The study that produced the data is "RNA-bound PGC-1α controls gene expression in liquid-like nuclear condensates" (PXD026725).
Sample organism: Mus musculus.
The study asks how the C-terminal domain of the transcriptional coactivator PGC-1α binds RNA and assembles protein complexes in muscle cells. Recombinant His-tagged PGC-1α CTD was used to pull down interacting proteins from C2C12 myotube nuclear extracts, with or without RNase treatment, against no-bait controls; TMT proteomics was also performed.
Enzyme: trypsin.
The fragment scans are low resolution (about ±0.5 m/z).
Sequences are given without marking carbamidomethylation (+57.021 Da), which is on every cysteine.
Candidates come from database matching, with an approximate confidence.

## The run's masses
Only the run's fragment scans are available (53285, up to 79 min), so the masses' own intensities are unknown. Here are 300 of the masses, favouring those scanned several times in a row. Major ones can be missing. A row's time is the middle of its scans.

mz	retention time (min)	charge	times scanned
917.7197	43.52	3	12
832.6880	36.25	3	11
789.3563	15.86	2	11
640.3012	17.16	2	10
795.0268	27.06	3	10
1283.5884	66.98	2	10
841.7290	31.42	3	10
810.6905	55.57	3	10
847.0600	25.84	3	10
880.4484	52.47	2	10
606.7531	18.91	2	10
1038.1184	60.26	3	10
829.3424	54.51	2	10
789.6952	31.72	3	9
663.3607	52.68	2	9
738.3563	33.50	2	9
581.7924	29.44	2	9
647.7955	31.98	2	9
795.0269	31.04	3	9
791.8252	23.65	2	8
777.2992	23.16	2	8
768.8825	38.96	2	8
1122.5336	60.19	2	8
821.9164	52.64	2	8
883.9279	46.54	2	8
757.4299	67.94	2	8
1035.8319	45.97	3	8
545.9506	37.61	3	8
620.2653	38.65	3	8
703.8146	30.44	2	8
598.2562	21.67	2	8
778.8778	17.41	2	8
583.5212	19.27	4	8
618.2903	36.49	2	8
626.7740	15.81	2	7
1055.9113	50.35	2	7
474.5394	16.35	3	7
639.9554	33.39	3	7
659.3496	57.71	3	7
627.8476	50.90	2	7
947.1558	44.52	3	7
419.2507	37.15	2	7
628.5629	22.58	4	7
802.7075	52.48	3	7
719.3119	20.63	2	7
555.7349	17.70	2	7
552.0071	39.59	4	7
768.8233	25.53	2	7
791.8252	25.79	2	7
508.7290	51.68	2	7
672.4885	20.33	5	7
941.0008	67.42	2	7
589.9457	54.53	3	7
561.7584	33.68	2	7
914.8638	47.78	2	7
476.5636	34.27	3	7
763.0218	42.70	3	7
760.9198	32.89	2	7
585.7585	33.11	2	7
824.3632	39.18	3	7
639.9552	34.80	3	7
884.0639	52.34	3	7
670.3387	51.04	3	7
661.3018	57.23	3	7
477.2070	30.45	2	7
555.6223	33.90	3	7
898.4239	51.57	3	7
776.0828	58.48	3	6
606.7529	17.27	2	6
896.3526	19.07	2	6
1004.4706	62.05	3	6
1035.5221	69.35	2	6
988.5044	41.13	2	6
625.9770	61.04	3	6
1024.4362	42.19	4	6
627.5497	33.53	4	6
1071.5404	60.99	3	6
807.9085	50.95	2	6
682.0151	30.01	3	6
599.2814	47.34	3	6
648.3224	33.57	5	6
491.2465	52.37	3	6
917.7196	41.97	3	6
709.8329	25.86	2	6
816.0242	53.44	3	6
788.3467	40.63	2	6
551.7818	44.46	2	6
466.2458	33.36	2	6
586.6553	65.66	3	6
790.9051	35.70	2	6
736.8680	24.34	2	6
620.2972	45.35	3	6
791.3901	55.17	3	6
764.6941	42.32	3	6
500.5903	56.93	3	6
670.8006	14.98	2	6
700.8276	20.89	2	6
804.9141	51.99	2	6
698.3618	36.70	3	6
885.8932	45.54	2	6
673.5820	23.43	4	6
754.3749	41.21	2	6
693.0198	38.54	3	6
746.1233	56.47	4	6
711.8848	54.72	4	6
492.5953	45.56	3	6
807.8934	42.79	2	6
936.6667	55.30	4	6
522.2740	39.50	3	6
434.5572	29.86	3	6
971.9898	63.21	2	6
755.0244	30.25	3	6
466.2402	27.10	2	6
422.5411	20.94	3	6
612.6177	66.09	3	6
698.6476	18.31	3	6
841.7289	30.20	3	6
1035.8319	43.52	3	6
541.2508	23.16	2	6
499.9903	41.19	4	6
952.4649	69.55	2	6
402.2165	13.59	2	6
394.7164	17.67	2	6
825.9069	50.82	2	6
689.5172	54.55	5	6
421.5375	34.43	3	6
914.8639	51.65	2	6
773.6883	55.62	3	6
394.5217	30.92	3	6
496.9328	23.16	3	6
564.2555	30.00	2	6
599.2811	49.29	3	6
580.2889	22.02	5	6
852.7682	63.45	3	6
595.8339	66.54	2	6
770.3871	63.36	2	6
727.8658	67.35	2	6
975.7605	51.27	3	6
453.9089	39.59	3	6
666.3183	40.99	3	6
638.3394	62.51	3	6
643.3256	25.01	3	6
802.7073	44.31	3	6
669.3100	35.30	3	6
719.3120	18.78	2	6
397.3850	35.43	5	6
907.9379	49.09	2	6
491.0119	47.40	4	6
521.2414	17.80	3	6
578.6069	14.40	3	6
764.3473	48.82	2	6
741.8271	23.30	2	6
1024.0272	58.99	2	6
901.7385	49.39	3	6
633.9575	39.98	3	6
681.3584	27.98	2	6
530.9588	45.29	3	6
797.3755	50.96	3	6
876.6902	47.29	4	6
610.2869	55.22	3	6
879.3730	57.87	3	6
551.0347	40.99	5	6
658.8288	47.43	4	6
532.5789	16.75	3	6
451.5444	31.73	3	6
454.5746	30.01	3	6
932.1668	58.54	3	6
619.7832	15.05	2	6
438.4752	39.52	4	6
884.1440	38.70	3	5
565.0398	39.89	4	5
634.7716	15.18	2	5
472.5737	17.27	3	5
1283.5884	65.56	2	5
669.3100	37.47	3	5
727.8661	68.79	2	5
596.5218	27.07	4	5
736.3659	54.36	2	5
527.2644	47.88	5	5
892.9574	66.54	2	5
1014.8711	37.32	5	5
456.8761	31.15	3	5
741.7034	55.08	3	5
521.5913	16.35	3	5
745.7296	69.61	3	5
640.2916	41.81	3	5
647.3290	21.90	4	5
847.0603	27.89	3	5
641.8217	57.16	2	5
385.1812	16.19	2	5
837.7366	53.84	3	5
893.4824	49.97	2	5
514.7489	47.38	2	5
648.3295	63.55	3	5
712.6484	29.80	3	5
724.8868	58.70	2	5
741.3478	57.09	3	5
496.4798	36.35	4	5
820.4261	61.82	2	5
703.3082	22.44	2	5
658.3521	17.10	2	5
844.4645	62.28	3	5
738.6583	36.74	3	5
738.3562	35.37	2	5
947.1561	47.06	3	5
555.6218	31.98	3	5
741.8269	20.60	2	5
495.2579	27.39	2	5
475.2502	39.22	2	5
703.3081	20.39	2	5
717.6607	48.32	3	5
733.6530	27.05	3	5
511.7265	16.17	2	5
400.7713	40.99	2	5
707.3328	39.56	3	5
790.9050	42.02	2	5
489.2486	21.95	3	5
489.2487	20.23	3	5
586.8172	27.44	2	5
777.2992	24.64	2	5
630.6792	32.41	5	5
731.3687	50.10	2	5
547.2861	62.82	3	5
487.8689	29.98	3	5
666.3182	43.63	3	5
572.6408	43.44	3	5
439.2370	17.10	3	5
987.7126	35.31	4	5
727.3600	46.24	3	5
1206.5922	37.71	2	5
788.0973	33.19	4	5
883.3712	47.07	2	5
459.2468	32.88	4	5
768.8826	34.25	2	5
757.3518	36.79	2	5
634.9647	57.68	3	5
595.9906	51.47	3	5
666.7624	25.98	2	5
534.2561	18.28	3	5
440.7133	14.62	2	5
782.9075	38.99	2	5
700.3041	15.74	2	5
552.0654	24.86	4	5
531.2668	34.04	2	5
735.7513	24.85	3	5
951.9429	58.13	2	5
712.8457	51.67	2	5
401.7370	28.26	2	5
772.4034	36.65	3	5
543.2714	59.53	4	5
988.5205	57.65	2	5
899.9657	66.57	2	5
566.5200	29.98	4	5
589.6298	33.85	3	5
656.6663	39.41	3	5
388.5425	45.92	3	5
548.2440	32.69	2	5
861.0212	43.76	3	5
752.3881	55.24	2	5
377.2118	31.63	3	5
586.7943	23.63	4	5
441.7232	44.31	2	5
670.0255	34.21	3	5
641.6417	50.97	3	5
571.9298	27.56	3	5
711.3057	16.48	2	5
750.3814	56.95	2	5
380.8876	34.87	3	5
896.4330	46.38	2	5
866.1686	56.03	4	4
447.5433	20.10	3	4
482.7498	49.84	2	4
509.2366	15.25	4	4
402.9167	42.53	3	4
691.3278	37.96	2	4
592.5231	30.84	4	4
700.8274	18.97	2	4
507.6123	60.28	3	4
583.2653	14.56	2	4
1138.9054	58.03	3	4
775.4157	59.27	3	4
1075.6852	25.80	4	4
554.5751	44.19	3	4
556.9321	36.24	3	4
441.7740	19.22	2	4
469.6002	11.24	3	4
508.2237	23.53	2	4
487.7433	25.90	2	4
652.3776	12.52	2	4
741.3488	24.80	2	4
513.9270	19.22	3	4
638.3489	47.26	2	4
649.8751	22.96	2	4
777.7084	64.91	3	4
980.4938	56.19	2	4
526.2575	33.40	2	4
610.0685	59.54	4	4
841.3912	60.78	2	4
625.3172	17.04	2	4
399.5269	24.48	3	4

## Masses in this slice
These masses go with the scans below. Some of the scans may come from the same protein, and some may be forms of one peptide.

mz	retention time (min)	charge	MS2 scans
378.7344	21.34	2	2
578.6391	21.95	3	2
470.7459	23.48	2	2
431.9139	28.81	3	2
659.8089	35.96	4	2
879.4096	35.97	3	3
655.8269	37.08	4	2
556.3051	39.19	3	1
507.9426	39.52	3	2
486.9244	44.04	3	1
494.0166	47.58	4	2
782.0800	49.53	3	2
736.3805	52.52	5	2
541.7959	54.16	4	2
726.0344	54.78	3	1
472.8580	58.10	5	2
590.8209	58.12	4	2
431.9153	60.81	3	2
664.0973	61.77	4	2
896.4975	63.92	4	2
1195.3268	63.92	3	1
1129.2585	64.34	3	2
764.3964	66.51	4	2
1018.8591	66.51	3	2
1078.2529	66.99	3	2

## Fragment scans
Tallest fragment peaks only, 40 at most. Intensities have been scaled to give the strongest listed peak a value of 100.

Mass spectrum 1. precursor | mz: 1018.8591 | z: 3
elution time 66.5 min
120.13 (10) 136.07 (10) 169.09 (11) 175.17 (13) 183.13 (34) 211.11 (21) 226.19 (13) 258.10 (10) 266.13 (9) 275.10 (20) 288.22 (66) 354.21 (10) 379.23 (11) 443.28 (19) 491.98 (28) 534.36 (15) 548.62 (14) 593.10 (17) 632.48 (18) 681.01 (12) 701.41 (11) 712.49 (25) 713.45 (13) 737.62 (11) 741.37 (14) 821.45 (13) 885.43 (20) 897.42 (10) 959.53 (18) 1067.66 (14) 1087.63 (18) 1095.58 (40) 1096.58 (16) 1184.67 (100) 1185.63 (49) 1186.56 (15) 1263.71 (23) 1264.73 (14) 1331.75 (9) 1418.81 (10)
Ion assignments: 120.13 = F immonium, 136.07 = Y immonium, 175.17 = y1, 275.10 = b2, 288.22 = y2, 354.21 = b3-H2O, 443.28 = b8(2+), 491.98 = b9(2+) or b14(3+), 548.62 = b10(2+), 593.10 = y11(2+), 632.48 = b12(2+), 681.01 = b13(2+), 712.49 = y6, 737.62 = b14(2+), 741.37 = b6, 885.43 = b8, 959.53 = y8, 1087.63 = y10, 1095.58 = b10, 1096.58 = b10 isotope, 1184.67 = y11, 1185.63 = y11 isotope, 1263.71 = b12, 1264.73 = b12 isotope, 1331.75 = y12, 1418.81 = y13
Candidates:
  HHPQQLSGPLPAPLYSFPGASCPVLDLR (near certain, 99%)
Protein: Nuclear receptor corepressor 2 (Ncor2, Q9WU42)

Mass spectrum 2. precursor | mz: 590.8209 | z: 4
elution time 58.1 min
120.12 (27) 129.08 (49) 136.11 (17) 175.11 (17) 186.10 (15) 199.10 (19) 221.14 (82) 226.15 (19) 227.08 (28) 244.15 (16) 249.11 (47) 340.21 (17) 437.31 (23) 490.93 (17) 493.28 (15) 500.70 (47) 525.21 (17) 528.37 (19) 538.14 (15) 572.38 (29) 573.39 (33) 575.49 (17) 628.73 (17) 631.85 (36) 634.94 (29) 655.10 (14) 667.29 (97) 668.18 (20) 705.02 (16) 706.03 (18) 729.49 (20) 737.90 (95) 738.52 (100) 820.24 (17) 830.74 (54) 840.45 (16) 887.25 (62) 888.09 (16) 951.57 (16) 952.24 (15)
Ion assignments: 120.12 = F immonium, 175.11 = y1, 221.14 = a2, 249.11 = b2, 437.31 = y7(2+), 575.49 = y9(2+), 631.85 = y10(2+), 634.94 = y16(3+), 667.29 = y17(3+), 705.02 = y18(3+), 737.90 = y12(2+), 830.74 = y14(2+), 887.25 = y15(2+), 951.57 = y16(2+)
Candidates:
  TFLPELGKPDIEFTESKRPR (near certain, 99%)
Protein: Nuclear receptor corepressor 2 (Ncor2, Q9WU42)

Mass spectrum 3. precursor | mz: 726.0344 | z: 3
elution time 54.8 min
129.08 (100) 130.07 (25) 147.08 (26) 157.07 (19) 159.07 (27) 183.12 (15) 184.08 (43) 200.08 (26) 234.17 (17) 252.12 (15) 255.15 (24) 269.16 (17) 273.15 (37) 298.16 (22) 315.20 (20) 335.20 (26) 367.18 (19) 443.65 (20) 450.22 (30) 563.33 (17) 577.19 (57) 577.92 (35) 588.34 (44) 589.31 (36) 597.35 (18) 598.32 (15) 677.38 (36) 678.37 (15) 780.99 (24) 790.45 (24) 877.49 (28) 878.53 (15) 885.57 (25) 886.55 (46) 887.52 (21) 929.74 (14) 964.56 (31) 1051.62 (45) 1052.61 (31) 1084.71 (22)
Ion assignments: 129.08 = y1-H2O, 147.08 = y1, 159.07 = W immonium, 184.08 = b3-H2O, 234.17 = y2, 273.15 = a4, 335.20 = y3, 450.22 = y4, 563.33 = y5, 588.34 = a6, 677.38 = y6, 678.37 = y6 isotope, 780.99 = y15(2+), 790.45 = y7, 877.49 = y8, 878.53 = y8 isotope, 929.74 = y17-H2O(2+), 964.56 = y9, 1051.62 = y10, 1052.61 = y10 isotope
Candidates:
  GSGVEWKGPQVSSSLNLDTSK (near certain, 99%)
Protein: AHNAK nucleoprotein (Ahnak, E9Q616)

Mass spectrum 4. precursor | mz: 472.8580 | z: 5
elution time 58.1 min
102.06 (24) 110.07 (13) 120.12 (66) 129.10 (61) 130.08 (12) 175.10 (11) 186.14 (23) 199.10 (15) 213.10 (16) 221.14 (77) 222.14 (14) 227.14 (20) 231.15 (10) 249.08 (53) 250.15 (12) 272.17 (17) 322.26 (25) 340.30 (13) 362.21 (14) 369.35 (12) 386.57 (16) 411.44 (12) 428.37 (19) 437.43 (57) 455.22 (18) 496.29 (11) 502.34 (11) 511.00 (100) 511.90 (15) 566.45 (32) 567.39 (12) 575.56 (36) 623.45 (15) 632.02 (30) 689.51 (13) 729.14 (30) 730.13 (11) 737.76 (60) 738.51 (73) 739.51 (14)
Same neutral mass as scan 2, at another charge and at about the same time. Shared peaks include scan 2's b2, y1, y7(2+), y9(2+), y10(2+) and y12(2+).
Ion assignments: 120.12 = F immonium, 175.10 = y1, 221.14 = a2, 231.15 = b2-H2O, 249.08 = b2, 272.17 = y2, 322.26 = y5(2+), 362.21 = b3, 428.37 = y3, 437.43 = y7(2+), 511.00 = y8(2+), 575.56 = y9(2+), 632.02 = y10(2+), 689.51 = y11(2+), 737.76 = y12(2+)
Candidates:
  TFLPELGKPDIEFTESKRPR (near certain, 99%)
Protein: Nuclear receptor corepressor 2 (Ncor2, Q9WU42)

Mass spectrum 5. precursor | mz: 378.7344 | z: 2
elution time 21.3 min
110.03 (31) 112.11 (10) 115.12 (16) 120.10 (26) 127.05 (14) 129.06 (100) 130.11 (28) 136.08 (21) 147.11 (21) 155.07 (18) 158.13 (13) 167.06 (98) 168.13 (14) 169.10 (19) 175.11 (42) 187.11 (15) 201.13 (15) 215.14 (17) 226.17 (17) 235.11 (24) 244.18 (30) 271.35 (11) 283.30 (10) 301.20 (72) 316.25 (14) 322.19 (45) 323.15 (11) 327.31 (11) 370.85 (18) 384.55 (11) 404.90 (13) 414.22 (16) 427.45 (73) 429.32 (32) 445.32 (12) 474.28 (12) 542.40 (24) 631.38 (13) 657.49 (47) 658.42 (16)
Ion assignments: 129.06 = y1-H2O, 147.11 = y1, 187.11 = a2, 215.14 = b2, 226.17 = y2-H2O, 244.18 = y2, 283.30 = y3-H2O, 301.20 = y3, 429.32 = y4, 542.40 = y5, 657.49 = y6, 658.42 = y6 isotope
Candidates:
  VDIKGPK (toss-up, 50%)
  VDLKGPK (toss-up, 50%)
These differ only by I and L, which have the same mass.
Protein: AHNAK nucleoprotein (Ahnak, E9Q616)

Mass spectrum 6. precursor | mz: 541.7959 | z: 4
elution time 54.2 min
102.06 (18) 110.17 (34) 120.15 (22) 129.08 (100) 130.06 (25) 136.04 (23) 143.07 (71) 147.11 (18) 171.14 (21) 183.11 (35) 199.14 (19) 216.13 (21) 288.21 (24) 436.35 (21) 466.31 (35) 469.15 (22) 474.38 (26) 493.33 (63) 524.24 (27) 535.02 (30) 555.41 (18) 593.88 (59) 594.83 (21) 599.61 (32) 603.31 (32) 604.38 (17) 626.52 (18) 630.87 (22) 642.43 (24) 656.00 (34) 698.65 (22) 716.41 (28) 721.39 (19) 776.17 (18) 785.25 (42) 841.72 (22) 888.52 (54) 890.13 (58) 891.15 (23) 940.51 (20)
Ion assignments: 110.17 = H immonium, 143.07 = a2, 171.14 = b2, 288.21 = y2, 466.31 = b5-NH3, 474.38 = y4, 535.02 = y9(2+), 593.88 = y15(3+), 599.61 = y10(2+), 603.31 = y5, 626.52 = b17(3+), 656.00 = y11(2+), 716.41 = y6, 785.25 = y13(2+), 841.72 = y14(2+), 890.13 = y15(2+), 940.51 = y8
Candidates:
  GLSKPLEELEKSHLEGELR (near certain, 99%)
Protein: Nuclear receptor corepressor 2 (Ncor2, Q9WU42)

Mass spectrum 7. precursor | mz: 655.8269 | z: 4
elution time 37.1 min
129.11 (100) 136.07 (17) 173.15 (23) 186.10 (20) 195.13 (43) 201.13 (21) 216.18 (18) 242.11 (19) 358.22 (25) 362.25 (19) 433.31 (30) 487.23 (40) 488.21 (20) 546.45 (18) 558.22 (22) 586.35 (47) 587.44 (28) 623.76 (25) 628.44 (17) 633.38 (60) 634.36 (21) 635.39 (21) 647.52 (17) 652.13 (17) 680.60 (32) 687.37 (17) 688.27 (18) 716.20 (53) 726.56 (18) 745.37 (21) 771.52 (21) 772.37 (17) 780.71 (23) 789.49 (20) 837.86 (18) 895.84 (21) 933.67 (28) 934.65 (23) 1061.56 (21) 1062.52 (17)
Ion assignments: 129.11 = y1-H2O, 136.07 = Y immonium, 195.13 = b2, 358.22 = b3, 362.25 = y3, 433.31 = y4, 487.23 = b4, 546.45 = y5, 586.35 = b5, 633.38 = y6, 634.36 = y6 isotope, 652.13 = y13(2+), 680.60 = y14(2+), 687.37 = b6, 716.20 = y15(2+), 780.71 = y16(2+) or b15(2+), 789.49 = y8, 837.86 = y17(2+), 895.84 = y18(2+), 933.67 = y10, 1061.56 = y11, 1062.52 = y11 isotope
Candidates:
  GHYEVTGSDDEAGKLQGSGVSLASKK (near certain, 99%)
Protein: AHNAK nucleoprotein (Ahnak, E9Q616)

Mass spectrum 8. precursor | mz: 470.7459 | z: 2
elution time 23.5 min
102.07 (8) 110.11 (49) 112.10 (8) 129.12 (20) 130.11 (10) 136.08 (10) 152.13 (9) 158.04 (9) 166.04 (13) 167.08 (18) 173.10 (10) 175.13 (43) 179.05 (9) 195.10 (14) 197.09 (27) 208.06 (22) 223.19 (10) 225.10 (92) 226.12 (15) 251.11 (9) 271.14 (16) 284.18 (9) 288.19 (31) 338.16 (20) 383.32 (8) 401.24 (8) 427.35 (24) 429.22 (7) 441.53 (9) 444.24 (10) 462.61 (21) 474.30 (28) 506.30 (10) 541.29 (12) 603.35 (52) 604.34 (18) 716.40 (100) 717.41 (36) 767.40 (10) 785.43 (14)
Relative to scan 6, the neutral mass is about 1223.68 Da lighter. The peaks in common include that scan's y2, y4, y5 and y6.
Ion assignments: 110.11 = H immonium, 175.13 = y1, 197.09 = a2, 225.10 = b2, 271.14 = y2-NH3, 288.19 = y2, 338.16 = b3, 427.35 = y7(2+), 474.30 = y4, 506.30 = b5-H2O, 603.35 = y5, 604.34 = y5 isotope, 716.40 = y6, 717.41 = y6 isotope
Candidates:
  SHLEGELR (near certain, 99%)
Protein: Nuclear receptor corepressor 2 (Ncor2, Q9WU42)

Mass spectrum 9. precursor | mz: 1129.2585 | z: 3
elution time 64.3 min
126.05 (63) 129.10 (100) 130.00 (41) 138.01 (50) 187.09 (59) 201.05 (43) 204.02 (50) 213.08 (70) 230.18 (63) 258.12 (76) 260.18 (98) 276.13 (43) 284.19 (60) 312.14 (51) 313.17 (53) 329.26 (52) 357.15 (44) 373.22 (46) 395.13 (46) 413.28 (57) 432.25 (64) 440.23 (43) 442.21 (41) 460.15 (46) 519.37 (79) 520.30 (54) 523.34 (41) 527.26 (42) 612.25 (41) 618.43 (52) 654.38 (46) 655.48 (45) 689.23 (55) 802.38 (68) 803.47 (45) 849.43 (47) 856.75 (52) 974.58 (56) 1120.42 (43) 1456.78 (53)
Ion assignments: 129.10 = y1-H2O, 258.12 = b3-H2O, 260.18 = y2, 276.13 = b3, 432.25 = y4, 519.37 = y5, 618.43 = y6, 689.23 = y7, 802.38 = y8, 803.47 = y8 isotope, 849.43 = y17(2+), 974.58 = y10, 1456.78 = y15
Candidates:
  MSGIDATTALSVGAPDVTLKGPSLQGDLAVSGDIK as its M+1 isotope (very likely, 90%)
Protein: AHNAK nucleoprotein (Ahnak, E9Q616)

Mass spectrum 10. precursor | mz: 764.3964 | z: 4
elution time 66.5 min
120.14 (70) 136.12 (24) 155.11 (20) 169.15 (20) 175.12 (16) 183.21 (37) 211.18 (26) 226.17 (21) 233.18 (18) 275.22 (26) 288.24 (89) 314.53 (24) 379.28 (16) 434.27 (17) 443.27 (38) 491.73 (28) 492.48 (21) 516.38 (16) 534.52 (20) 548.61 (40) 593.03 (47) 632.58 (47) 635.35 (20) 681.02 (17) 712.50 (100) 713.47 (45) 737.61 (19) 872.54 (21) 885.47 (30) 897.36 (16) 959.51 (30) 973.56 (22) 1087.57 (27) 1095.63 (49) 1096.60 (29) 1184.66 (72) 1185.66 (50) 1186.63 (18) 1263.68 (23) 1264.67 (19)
Same neutral mass as scan 1, in a different charge state and at about the same time. The peaks in common include scan 1's b14(2+), y1, y2, y6, y8, y10, y11 and y11(2+).
Ion assignments: 120.14 = F immonium, 136.12 = Y immonium, 175.12 = y1, 275.22 = b2, 288.24 = y2, 443.27 = b8(2+), 491.73 = b9(2+), 516.38 = y4, 548.61 = b10(2+), 593.03 = y11(2+), 632.58 = b12(2+), 681.02 = b13(2+), 712.50 = y6, 713.47 = y6 isotope, 737.61 = b14(2+), 872.54 = y7, 885.47 = b8, 959.51 = y8, 973.56 = y27(3+), 1087.57 = y10, 1095.63 = b10, 1096.60 = b10 isotope, 1184.66 = y11, 1185.66 = y11 isotope, 1263.68 = b12, 1264.67 = b12 isotope
Candidates:
  HHPQQLSGPLPAPLYSFPGASCPVLDLR (near certain, 99%)
Protein: Nuclear receptor corepressor 2 (Ncor2, Q9WU42)

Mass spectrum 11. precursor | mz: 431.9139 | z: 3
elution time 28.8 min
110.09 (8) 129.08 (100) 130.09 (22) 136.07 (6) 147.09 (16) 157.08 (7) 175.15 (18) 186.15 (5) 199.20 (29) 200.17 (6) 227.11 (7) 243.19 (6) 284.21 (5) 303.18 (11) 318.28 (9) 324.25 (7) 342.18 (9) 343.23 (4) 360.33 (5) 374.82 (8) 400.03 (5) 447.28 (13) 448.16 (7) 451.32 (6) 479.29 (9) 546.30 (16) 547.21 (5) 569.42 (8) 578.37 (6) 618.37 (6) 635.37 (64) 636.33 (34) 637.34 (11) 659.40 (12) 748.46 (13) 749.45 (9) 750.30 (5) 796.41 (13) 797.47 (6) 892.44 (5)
Ion assignments: 110.09 = H immonium, 129.08 = a2 or y1-H2O, 147.09 = y1, 157.08 = b2, 186.15 = a3, 243.19 = a4, 303.18 = y3, 318.28 = b7(2+), 342.18 = y10(3+), 374.82 = b8(2+), 546.30 = y6, 547.21 = y6 isotope, 569.42 = y12(2+), 618.37 = b7-NH3, 635.37 = b7, 636.33 = b7 isotope, 659.40 = y7, 748.46 = b8, 796.41 = y8, 797.47 = y8 isotope
Candidates:
  GVGGKVHIGADGVK (near certain, 99%)
Protein: AHNAK nucleoprotein (Ahnak, E9Q616)

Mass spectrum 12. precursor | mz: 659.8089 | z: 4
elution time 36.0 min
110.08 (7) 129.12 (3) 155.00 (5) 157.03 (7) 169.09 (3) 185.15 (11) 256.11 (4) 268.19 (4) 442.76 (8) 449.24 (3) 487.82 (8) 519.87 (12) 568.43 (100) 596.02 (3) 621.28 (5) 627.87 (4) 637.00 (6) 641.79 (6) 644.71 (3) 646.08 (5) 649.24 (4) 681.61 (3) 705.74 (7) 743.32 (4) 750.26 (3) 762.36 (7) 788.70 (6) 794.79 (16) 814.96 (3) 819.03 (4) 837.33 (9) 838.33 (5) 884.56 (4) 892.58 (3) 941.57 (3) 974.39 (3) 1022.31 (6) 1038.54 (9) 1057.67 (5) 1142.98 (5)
Ion assignments: 110.08 = H immonium, 185.15 = b2, 256.11 = b3, 449.24 = y3, 487.82 = y8(2+), 621.28 = y5, 646.08 = b14(2+), 750.26 = y6, 794.79 = y23(3+), 837.33 = y7, 838.33 = y7 isotope, 892.58 = y16(2+), 974.39 = y8, 1022.31 = y19(2+), 1057.67 = y20(2+)
Candidates:
  SPAPGLASGDRPPSVSSVHSEGDCNR (near certain, 99%)
Protein: Nuclear receptor corepressor 2 (Ncor2, Q9WU42)

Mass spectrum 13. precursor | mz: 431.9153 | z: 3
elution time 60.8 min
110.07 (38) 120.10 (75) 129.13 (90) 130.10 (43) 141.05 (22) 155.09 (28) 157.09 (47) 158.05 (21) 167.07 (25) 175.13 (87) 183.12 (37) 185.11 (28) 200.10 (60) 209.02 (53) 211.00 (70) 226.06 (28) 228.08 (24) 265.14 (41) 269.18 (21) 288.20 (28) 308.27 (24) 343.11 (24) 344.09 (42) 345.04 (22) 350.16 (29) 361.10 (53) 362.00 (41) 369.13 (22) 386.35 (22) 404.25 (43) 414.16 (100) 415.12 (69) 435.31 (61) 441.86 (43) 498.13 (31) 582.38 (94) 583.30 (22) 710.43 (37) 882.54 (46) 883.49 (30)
Ion assignments: 120.10 = F immonium, 157.09 = y1-H2O, 175.13 = y1, 200.10 = a2, 228.08 = b2, 288.20 = y2, 435.31 = y3, 441.86 = y7(2+), 498.13 = y8(2+), 582.38 = y4, 583.30 = y4 isotope, 710.43 = y5, 882.54 = y7, 883.49 = y7 isotope
Candidates:
  NLALGDKFFLR (near certain, 99%)
Protein: Myosin-binding protein H (Mybph, P70402)

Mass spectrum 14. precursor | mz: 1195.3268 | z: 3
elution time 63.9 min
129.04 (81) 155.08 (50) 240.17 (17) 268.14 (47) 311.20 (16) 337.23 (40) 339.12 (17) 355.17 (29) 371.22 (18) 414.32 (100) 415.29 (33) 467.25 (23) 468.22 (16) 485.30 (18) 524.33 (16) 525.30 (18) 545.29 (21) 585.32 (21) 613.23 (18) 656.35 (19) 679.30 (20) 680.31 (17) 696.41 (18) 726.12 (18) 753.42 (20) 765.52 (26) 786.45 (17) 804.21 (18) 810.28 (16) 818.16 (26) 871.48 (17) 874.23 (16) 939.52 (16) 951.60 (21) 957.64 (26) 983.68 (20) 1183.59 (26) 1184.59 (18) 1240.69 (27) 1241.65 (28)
Ion assignments: 129.04 = y1-H2O, 268.14 = b3-NH3, 337.23 = y6(2+), 355.17 = b4-NH3, 371.22 = b9(2+), 414.32 = y4, 415.29 = y4 isotope, 467.25 = b5-H2O, 485.30 = b5, 524.33 = b6-H2O, 525.30 = b6-NH3, 545.29 = y5, 585.32 = b13(2+) or a7, 656.35 = y6-NH3 or a8, 786.45 = y7, 818.16 = b19(2+), 939.52 = y9-H2O, 951.60 = b22(2+), 957.64 = y9, 983.68 = b11, 1183.59 = y11, 1184.59 = y11 isotope, 1240.69 = y12
Candidates:
  VKGSLGAAGELKGPAIGGALPGISIQGPEGNLQMPGIK as its M+1 isotope (very likely, 85%)
Protein: AHNAK nucleoprotein (Ahnak, E9Q616)

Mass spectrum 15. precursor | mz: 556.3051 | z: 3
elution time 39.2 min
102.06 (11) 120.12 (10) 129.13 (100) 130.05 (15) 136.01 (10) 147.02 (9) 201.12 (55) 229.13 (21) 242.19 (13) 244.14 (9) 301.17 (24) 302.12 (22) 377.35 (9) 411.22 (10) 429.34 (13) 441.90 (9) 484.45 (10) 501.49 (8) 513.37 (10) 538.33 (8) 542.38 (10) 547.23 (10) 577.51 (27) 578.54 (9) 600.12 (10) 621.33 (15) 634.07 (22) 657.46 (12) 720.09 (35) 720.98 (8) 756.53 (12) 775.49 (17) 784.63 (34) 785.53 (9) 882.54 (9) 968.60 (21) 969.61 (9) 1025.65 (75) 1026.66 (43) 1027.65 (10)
Ion assignments: 129.13 = y1-H2O, 147.02 = y1, 201.12 = a2, 229.13 = b2, 244.14 = y2, 301.17 = y3, 429.34 = y4, 513.37 = y10(2+), 542.38 = y5, 577.51 = y11(2+), 634.07 = y12(2+), 657.46 = y6, 720.09 = y14(2+), 756.53 = y7, 775.49 = y15-H2O(2+), 784.63 = y15(2+), 968.60 = y9, 969.61 = y9 isotope, 1025.65 = y10, 1026.66 = y10 isotope
Candidates:
  VEGDLKGPDVDIKGPK (near certain, 99%)
Protein: AHNAK nucleoprotein (Ahnak, E9Q616)

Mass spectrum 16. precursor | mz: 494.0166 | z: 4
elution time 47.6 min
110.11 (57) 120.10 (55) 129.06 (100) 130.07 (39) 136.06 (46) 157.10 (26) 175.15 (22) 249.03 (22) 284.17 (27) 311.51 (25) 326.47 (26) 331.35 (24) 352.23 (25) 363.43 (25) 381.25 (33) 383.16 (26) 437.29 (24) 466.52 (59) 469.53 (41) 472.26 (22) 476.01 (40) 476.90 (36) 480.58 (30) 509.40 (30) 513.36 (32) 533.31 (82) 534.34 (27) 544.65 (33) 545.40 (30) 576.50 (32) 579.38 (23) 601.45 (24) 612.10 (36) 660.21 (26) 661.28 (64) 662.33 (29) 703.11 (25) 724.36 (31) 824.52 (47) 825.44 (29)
Ion assignments: 110.11 = H immonium, 136.06 = Y immonium, 157.10 = y1-H2O, 175.15 = y1, 249.03 = b5(2+), 331.35 = y6(2+), 469.53 = b10(2+) or y8(2+), 476.01 = y4, 533.31 = y5, 534.34 = y5 isotope, 576.50 = y10(2+), 612.10 = y11(2+), 660.21 = y12(2+), 661.28 = y6, 662.33 = y6 isotope, 824.52 = y7, 825.44 = y7 isotope
Candidates:
  GSITHGTPADVLYKGTISR (near certain, 99%)
Protein: Nuclear receptor corepressor 2 (Ncor2, Q9WU42)

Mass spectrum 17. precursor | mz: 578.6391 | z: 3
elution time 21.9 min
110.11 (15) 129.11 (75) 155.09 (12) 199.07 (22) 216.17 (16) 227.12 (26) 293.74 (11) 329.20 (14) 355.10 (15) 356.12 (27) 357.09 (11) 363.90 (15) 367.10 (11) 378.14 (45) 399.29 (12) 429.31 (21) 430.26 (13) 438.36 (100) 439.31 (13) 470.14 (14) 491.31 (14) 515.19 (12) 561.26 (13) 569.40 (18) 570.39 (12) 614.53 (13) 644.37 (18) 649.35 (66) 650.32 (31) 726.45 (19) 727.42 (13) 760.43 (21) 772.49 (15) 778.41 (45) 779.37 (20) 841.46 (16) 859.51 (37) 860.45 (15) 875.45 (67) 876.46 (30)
Ion assignments: 129.11 = y1-H2O, 199.07 = b2-NH3, 216.17 = b2, 378.14 = y4, 429.31 = y9-H2O(2+), 438.36 = y9(2+), 491.31 = y5, 515.19 = b6, 561.26 = y6-NH3 or y12(2+), 649.35 = y7, 650.32 = y7 isotope, 772.49 = b9, 778.41 = y8, 779.37 = y8 isotope, 841.46 = b10-H2O, 859.51 = b10, 860.45 = b10 isotope, 875.45 = y9, 876.46 = y9 isotope
Candidates:
  SKGKGGVTGSPEASISGSK (near certain, 99%)
Protein: AHNAK nucleoprotein (Ahnak, E9Q616)

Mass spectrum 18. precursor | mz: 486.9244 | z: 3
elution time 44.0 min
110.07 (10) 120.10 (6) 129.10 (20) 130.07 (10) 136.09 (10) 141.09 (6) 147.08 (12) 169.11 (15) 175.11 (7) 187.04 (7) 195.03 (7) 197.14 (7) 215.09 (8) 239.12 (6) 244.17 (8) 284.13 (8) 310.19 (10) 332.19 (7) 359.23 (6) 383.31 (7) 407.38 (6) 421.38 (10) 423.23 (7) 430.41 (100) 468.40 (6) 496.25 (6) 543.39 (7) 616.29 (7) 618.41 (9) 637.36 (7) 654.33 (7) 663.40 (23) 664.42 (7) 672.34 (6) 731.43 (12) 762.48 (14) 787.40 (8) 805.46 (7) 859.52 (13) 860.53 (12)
Ion assignments: 110.07 = H immonium, 129.10 = y1-H2O, 136.09 = Y immonium, 147.08 = y1, 310.19 = y2, 359.23 = b4, 423.23 = y3, 496.25 = b5, 637.36 = y5, 654.33 = b7, 787.40 = y7-H2O, 805.46 = y7
Candidates:
  GSITHGTPADVLYK (near certain, 99%)
Protein: Nuclear receptor corepressor 2 (Ncor2, Q9WU42)

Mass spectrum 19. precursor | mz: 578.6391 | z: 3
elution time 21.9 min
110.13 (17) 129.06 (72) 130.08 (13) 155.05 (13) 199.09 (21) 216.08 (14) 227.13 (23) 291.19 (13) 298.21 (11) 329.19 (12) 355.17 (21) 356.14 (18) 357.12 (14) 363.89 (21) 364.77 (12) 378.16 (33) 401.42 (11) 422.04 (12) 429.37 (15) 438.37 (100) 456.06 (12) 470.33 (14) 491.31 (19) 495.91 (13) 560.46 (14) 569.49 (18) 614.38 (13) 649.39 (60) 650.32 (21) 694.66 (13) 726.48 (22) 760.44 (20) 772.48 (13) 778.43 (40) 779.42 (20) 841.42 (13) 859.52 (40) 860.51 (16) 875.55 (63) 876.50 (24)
Same precursor as scan 17 and at about the same time. The peaks in common include that scan's b9, b10, y4, y5, y7, y8, y9 and y9(2+).
Ion assignments: 129.06 = y1-H2O, 199.09 = b2-NH3, 216.08 = b2, 291.19 = y3, 378.16 = y4, 401.42 = b4, 429.37 = y9-H2O(2+), 438.37 = y9(2+), 491.31 = y5, 614.38 = b7, 649.39 = y7, 650.32 = y7 isotope, 772.48 = b9, 778.43 = y8, 779.42 = y8 isotope, 859.52 = b10, 860.51 = b10 isotope, 875.55 = y9, 876.50 = y9 isotope
Candidates:
  SKGKGGVTGSPEASISGSK (near certain, 99%)
Protein: AHNAK nucleoprotein (Ahnak, E9Q616)

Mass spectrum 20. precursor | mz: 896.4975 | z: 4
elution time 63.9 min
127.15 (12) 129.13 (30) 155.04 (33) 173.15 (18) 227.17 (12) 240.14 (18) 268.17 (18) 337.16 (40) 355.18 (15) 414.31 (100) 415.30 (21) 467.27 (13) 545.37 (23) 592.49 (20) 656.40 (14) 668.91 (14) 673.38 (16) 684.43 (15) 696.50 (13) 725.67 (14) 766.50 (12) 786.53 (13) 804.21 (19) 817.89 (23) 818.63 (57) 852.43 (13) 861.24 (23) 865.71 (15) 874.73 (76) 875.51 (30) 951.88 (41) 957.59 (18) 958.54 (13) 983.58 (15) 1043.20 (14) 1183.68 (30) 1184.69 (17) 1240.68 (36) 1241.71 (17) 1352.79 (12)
Ion assignments: 129.13 = y1-H2O, 268.17 = b3-NH3, 337.16 = y6(2+), 355.18 = b4-NH3, 414.31 = y4, 415.30 = y4 isotope, 467.27 = b5-H2O, 545.37 = y5, 592.49 = y11(2+), 656.40 = y6-NH3 or a8, 668.91 = b15(2+), 673.38 = y6, 684.43 = b8, 725.67 = b16(2+), 786.53 = y7, 817.89 = b19(2+), 852.43 = b10-H2O, 865.71 = b20-H2O(2+), 874.73 = b20(2+), 951.88 = b22(2+), 957.59 = y9, 958.54 = y9 isotope, 983.58 = b11, 1183.68 = y11, 1184.69 = y11 isotope, 1240.68 = y12, 1241.71 = y12 isotope
Candidates:
  VKGSLGAAGELKGPAIGGALPGISIQGPEGNLQMPGIK (very likely, 90%)
Protein: AHNAK nucleoprotein (Ahnak, E9Q616)

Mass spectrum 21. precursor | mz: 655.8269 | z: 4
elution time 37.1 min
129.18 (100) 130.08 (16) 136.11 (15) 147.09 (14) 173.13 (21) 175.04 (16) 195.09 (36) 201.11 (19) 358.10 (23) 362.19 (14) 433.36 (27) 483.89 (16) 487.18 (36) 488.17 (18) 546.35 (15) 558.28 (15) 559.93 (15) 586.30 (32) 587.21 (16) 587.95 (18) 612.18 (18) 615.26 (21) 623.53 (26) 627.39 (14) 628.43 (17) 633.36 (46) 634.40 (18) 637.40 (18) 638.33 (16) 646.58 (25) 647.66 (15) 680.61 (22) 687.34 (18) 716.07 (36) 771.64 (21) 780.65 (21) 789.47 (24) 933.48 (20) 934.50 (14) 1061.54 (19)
Same precursor as scan 7 and at about the same time. Recurring here: that scan's y4, y5, y6, y8, y10, y11, y14(2+) and y15(2+).
Ion assignments: 129.18 = y1-H2O, 136.11 = Y immonium, 147.09 = y1, 195.09 = b2, 358.10 = b3, 362.19 = y3, 433.36 = y4, 487.18 = b4, 546.35 = y5, 558.28 = a5, 586.30 = b5, 587.21 = b5 isotope, 587.95 = y12(2+), 633.36 = y6, 634.40 = y6 isotope, 680.61 = y14(2+), 687.34 = b6, 716.07 = y15(2+), 780.65 = y16(2+) or b15(2+), 789.47 = y8, 933.48 = y10, 934.50 = y10 isotope, 1061.54 = y11
Candidates:
  GHYEVTGSDDEAGKLQGSGVSLASKK (near certain, 99%)
Protein: AHNAK nucleoprotein (Ahnak, E9Q616)

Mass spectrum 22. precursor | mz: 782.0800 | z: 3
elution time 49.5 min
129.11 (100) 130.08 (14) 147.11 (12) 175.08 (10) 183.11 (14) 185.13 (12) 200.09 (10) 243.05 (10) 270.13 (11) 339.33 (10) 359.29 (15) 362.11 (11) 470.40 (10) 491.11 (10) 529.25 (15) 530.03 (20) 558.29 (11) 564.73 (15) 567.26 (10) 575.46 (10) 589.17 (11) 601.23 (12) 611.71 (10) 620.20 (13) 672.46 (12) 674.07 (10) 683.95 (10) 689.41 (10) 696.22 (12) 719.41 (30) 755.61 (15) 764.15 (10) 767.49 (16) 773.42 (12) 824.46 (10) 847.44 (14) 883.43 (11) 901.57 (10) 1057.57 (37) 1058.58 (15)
Ion assignments: 129.11 = y1-H2O or b3(2+), 147.11 = y1, 183.11 = b2-NH3, 200.09 = b2, 362.11 = y4, 491.11 = y5, 529.25 = y10(2+), 558.29 = b6, 564.73 = y11(2+), 620.20 = y6, 683.95 = b14-H2O(2+), 719.41 = y7, 847.44 = y8, 883.43 = b9-H2O, 901.57 = b9, 1057.57 = y10, 1058.58 = y10 isotope
Candidates:
  AKGTEAIETVSEAPLKVEEAGSK (near certain, 99%)
Protein: Nuclear receptor corepressor 2 (Ncor2, Q9WU42)

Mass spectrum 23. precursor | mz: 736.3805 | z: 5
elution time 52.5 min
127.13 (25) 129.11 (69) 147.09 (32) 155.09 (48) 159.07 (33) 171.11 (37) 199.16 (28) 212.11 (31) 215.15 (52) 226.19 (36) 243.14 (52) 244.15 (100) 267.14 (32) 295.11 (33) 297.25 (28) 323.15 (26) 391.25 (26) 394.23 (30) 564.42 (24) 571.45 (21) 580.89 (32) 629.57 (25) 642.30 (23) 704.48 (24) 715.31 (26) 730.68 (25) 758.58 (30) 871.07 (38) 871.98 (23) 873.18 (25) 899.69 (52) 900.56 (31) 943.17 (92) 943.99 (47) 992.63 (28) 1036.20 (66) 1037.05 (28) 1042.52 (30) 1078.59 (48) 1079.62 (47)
Ion assignments: 129.11 = y1-H2O, 147.09 = y1, 215.15 = a2, 226.19 = y2-H2O, 243.14 = b2, 244.15 = y2, 391.25 = y3, 642.30 = b6, 758.58 = y14(2+), 871.07 = y16(2+), 899.69 = y17(2+), 943.17 = y18(2+), 992.63 = y9 or y19(2+), 1036.20 = y20(2+), 1042.52 = b11
Candidates:
  IEGDVKGGQTGLQGPGLSVSGPQGHLESESGKVTFPK (very likely, 90%)
Protein: AHNAK nucleoprotein (Ahnak, E9Q616)

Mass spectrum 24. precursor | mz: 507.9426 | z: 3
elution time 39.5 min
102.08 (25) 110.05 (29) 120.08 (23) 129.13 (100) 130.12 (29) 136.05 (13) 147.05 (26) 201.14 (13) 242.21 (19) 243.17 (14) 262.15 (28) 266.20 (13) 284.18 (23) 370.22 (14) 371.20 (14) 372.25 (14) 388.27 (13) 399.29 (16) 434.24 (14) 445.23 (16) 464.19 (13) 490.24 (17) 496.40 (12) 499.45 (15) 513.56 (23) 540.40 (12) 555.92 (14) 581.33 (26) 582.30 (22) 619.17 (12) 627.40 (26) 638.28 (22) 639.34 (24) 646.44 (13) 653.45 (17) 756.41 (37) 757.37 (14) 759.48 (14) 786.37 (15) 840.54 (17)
Ion assignments: 110.05 = H immonium, 129.13 = a1 or y1-H2O, 147.05 = y1, 266.20 = y2-H2O, 284.18 = y2, 399.29 = b3, 540.40 = y4, 555.92 = b9(2+), 627.40 = b5, 653.45 = y5, 756.41 = b6, 757.37 = b6 isotope
Candidates:
  RQNLDEILQQHK (near certain, 99%)
Protein: Nuclear receptor corepressor 2 (Ncor2, Q9WU42)

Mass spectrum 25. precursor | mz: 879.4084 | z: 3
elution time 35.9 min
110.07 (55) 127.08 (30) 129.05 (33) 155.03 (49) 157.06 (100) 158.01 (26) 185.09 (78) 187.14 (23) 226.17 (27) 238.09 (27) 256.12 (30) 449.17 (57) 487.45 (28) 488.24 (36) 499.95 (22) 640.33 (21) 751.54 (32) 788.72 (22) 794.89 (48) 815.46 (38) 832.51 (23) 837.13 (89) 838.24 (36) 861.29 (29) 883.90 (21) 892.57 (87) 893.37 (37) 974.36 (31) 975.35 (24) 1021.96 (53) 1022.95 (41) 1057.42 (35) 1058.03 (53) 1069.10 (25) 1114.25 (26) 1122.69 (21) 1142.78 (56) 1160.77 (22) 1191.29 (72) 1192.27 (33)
Same neutral mass as scan 12, at another charge and at about the same time. Shared peaks include that scan's b2, b3, y3, y7, y8, y16(2+), y19(2+) and y20(2+).
Ion assignments: 110.07 = H immonium, 157.06 = a2 or y1-H2O, 185.09 = b2, 238.09 = b3-H2O, 256.12 = b3, 449.17 = y3, 788.72 = y23-H2O(3+) or y23-NH3(3+), 837.13 = y7, 838.24 = y7 isotope, 883.90 = y16-NH3(2+) or y16-H2O(2+), 892.57 = y16(2+), 974.36 = y8, 975.35 = y8 isotope, 1021.96 = y19(2+), 1057.42 = y20(2+), 1114.25 = y21(2+), 1142.78 = y22(2+), 1191.29 = y23(2+)
Candidates:
  SPAPGLASGDRPPSVSSVHSEGDCNR (very likely, 90%)
Protein: Nuclear receptor corepressor 2 (Ncor2, Q9WU42)

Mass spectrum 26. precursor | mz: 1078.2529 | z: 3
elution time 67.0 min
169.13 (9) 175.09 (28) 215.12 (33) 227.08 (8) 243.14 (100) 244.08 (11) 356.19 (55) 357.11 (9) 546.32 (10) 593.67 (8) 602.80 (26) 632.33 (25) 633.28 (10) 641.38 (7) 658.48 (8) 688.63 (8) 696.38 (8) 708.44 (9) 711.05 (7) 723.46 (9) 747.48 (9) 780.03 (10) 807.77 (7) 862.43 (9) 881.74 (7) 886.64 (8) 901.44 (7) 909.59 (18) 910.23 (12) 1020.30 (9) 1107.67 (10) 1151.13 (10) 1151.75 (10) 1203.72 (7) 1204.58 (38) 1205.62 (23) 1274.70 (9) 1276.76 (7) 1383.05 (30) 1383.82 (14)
Ion assignments: 175.09 = y1, 215.12 = a2, 243.14 = b2, 356.19 = b3, 357.11 = b3 isotope, 602.80 = y11(2+), 632.33 = y5, 633.28 = y5 isotope, 723.46 = b13(2+), 747.48 = y6, 780.03 = b14(2+) or y22(3+), 1020.30 = b29(3+) or y9, 1204.58 = y11, 1205.62 = y11 isotope, 1276.76 = y24(2+), 1383.05 = y26(2+)
Candidates:
  LELLPDTLLRPSPLLATGQPSGSEDLTKDR (very likely, 90%)
Protein: Nuclear receptor corepressor 2 (Ncor2, Q9WU42)

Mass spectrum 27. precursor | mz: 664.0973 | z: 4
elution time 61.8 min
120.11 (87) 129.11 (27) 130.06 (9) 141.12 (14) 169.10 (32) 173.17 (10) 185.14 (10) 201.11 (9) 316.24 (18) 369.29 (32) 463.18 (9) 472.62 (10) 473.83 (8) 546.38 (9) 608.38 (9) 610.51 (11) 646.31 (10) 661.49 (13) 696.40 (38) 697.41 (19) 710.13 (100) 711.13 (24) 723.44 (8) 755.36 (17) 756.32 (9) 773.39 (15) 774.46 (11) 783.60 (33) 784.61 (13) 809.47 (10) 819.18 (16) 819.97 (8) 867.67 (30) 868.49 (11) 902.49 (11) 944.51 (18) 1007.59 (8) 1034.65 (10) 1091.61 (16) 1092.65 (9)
Ion assignments: 120.11 = F immonium, 173.17 = a2, 185.14 = y3(2+), 201.11 = b2, 369.29 = y3, 546.38 = y10(2+) or y15(3+), 608.38 = b6-H2O, 661.49 = y12(2+), 696.40 = y6, 697.41 = y6 isotope, 710.13 = y13(2+), 755.36 = b7-H2O, 756.32 = b7-H2O isotope, 773.39 = b7, 783.60 = y14(2+), 809.47 = y7, 819.18 = y15(2+), 867.67 = y16(2+), 902.49 = b8-H2O, 1034.65 = y9, 1091.61 = y10, 1092.65 = y10 isotope
Candidates:
  EAEKPAFFPAFPTEGPKLPTEPPR (near certain, 99%)
Protein: Nuclear receptor corepressor 2 (Ncor2, Q9WU42)

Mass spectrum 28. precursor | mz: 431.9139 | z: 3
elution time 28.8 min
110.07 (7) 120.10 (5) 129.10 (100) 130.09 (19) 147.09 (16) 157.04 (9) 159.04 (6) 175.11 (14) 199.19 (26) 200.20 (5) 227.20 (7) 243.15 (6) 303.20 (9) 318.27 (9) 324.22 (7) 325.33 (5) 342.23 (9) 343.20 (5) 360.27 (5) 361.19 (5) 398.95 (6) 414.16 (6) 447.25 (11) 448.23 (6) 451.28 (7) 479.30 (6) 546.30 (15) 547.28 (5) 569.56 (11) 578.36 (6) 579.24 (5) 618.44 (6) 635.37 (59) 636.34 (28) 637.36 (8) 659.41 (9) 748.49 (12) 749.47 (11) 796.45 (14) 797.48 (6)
Same precursor as scan 11 and at about the same time. The peaks in common include scan 11's b8, y1, y3, y6, y7, y8, y10(3+) and y12(2+).
Ion assignments: 110.07 = H immonium, 129.10 = a2 or y1-H2O, 147.09 = y1, 157.04 = b2, 243.15 = a4, 303.20 = y3, 318.27 = b7(2+), 342.23 = y10(3+), 398.95 = y8(2+), 546.30 = y6, 547.28 = y6 isotope, 569.56 = y12(2+), 635.37 = b7, 636.34 = b7 isotope, 659.41 = y7, 748.49 = b8, 796.45 = y8, 797.48 = y8 isotope
Candidates:
  GVGGKVHIGADGVK (near certain, 99%)
Protein: AHNAK nucleoprotein (Ahnak, E9Q616)

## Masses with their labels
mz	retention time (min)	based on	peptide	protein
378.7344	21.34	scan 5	VDIKGPK (I or L uncertain)	Ahnak
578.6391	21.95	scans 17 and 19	SKGKGGVTGSPEASISGSK	Ahnak
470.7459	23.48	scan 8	SHLEGELR	Ncor2
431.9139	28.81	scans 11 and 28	GVGGKVHIGADGVK	Ahnak
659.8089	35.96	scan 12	SPAPGLASGDRPPSVSSVHSEGDCNR	Ncor2
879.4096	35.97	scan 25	SPAPGLASGDRPPSVSSVHSEGDCNR	Ncor2
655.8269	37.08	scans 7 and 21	GHYEVTGSDDEAGKLQGSGVSLASKK	Ahnak
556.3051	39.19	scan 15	VEGDLKGPDVDIKGPK	Ahnak
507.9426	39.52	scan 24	RQNLDEILQQHK	Ncor2
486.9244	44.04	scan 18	GSITHGTPADVLYK	Ncor2
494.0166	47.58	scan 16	GSITHGTPADVLYKGTISR	Ncor2
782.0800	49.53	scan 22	AKGTEAIETVSEAPLKVEEAGSK	Ncor2
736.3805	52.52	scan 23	IEGDVKGGQTGLQGPGLSVSGPQGHLESESGKVTFPK	Ahnak
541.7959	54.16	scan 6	GLSKPLEELEKSHLEGELR	Ncor2
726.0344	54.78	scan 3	GSGVEWKGPQVSSSLNLDTSK	Ahnak
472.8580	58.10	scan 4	TFLPELGKPDIEFTESKRPR	Ncor2
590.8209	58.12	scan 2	TFLPELGKPDIEFTESKRPR	Ncor2
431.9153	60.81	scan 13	NLALGDKFFLR	Mybph
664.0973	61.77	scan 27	EAEKPAFFPAFPTEGPKLPTEPPR	Ncor2
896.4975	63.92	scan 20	VKGSLGAAGELKGPAIGGALPGISIQGPEGNLQMPGIK	Ahnak
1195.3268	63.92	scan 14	VKGSLGAAGELKGPAIGGALPGISIQGPEGNLQMPGIK as its M+1 isotope	Ahnak
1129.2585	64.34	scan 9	MSGIDATTALSVGAPDVTLKGPSLQGDLAVSGDIK as its M+1 isotope	Ahnak
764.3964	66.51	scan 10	HHPQQLSGPLPAPLYSFPGASCPVLDLR	Ncor2
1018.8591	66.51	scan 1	HHPQQLSGPLPAPLYSFPGASCPVLDLR	Ncor2
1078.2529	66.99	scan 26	LELLPDTLLRPSPLLATGQPSGSEDLTKDR	Ncor2

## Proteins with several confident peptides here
- Scans 1, 2, 4, 6, 8, 10, 12, 16, 18, 22, 24, 25, 26 and 27: 11 peptides of Nuclear receptor corepressor 2 (Ncor2, Q9WU42). These scans cover residues 90-139, 655-666, 877-899, 1031-1054, 1196-1214, 2024-2042, 2105-2132 and 2371-2396 of its 2472 residues.
- Scans 3, 5, 7, 9, 11, 14, 15, 17, 19, 20, 21, 23 and 28: 9 peptides of AHNAK nucleoprotein (Ahnak, E9Q616). These scans cover residues 1228-1234, 2716-2731, 5113-5161, 5241-5278, 5365-5385, 5397-5433, 5495-5513 and 5600-5625 of its 5656 residues.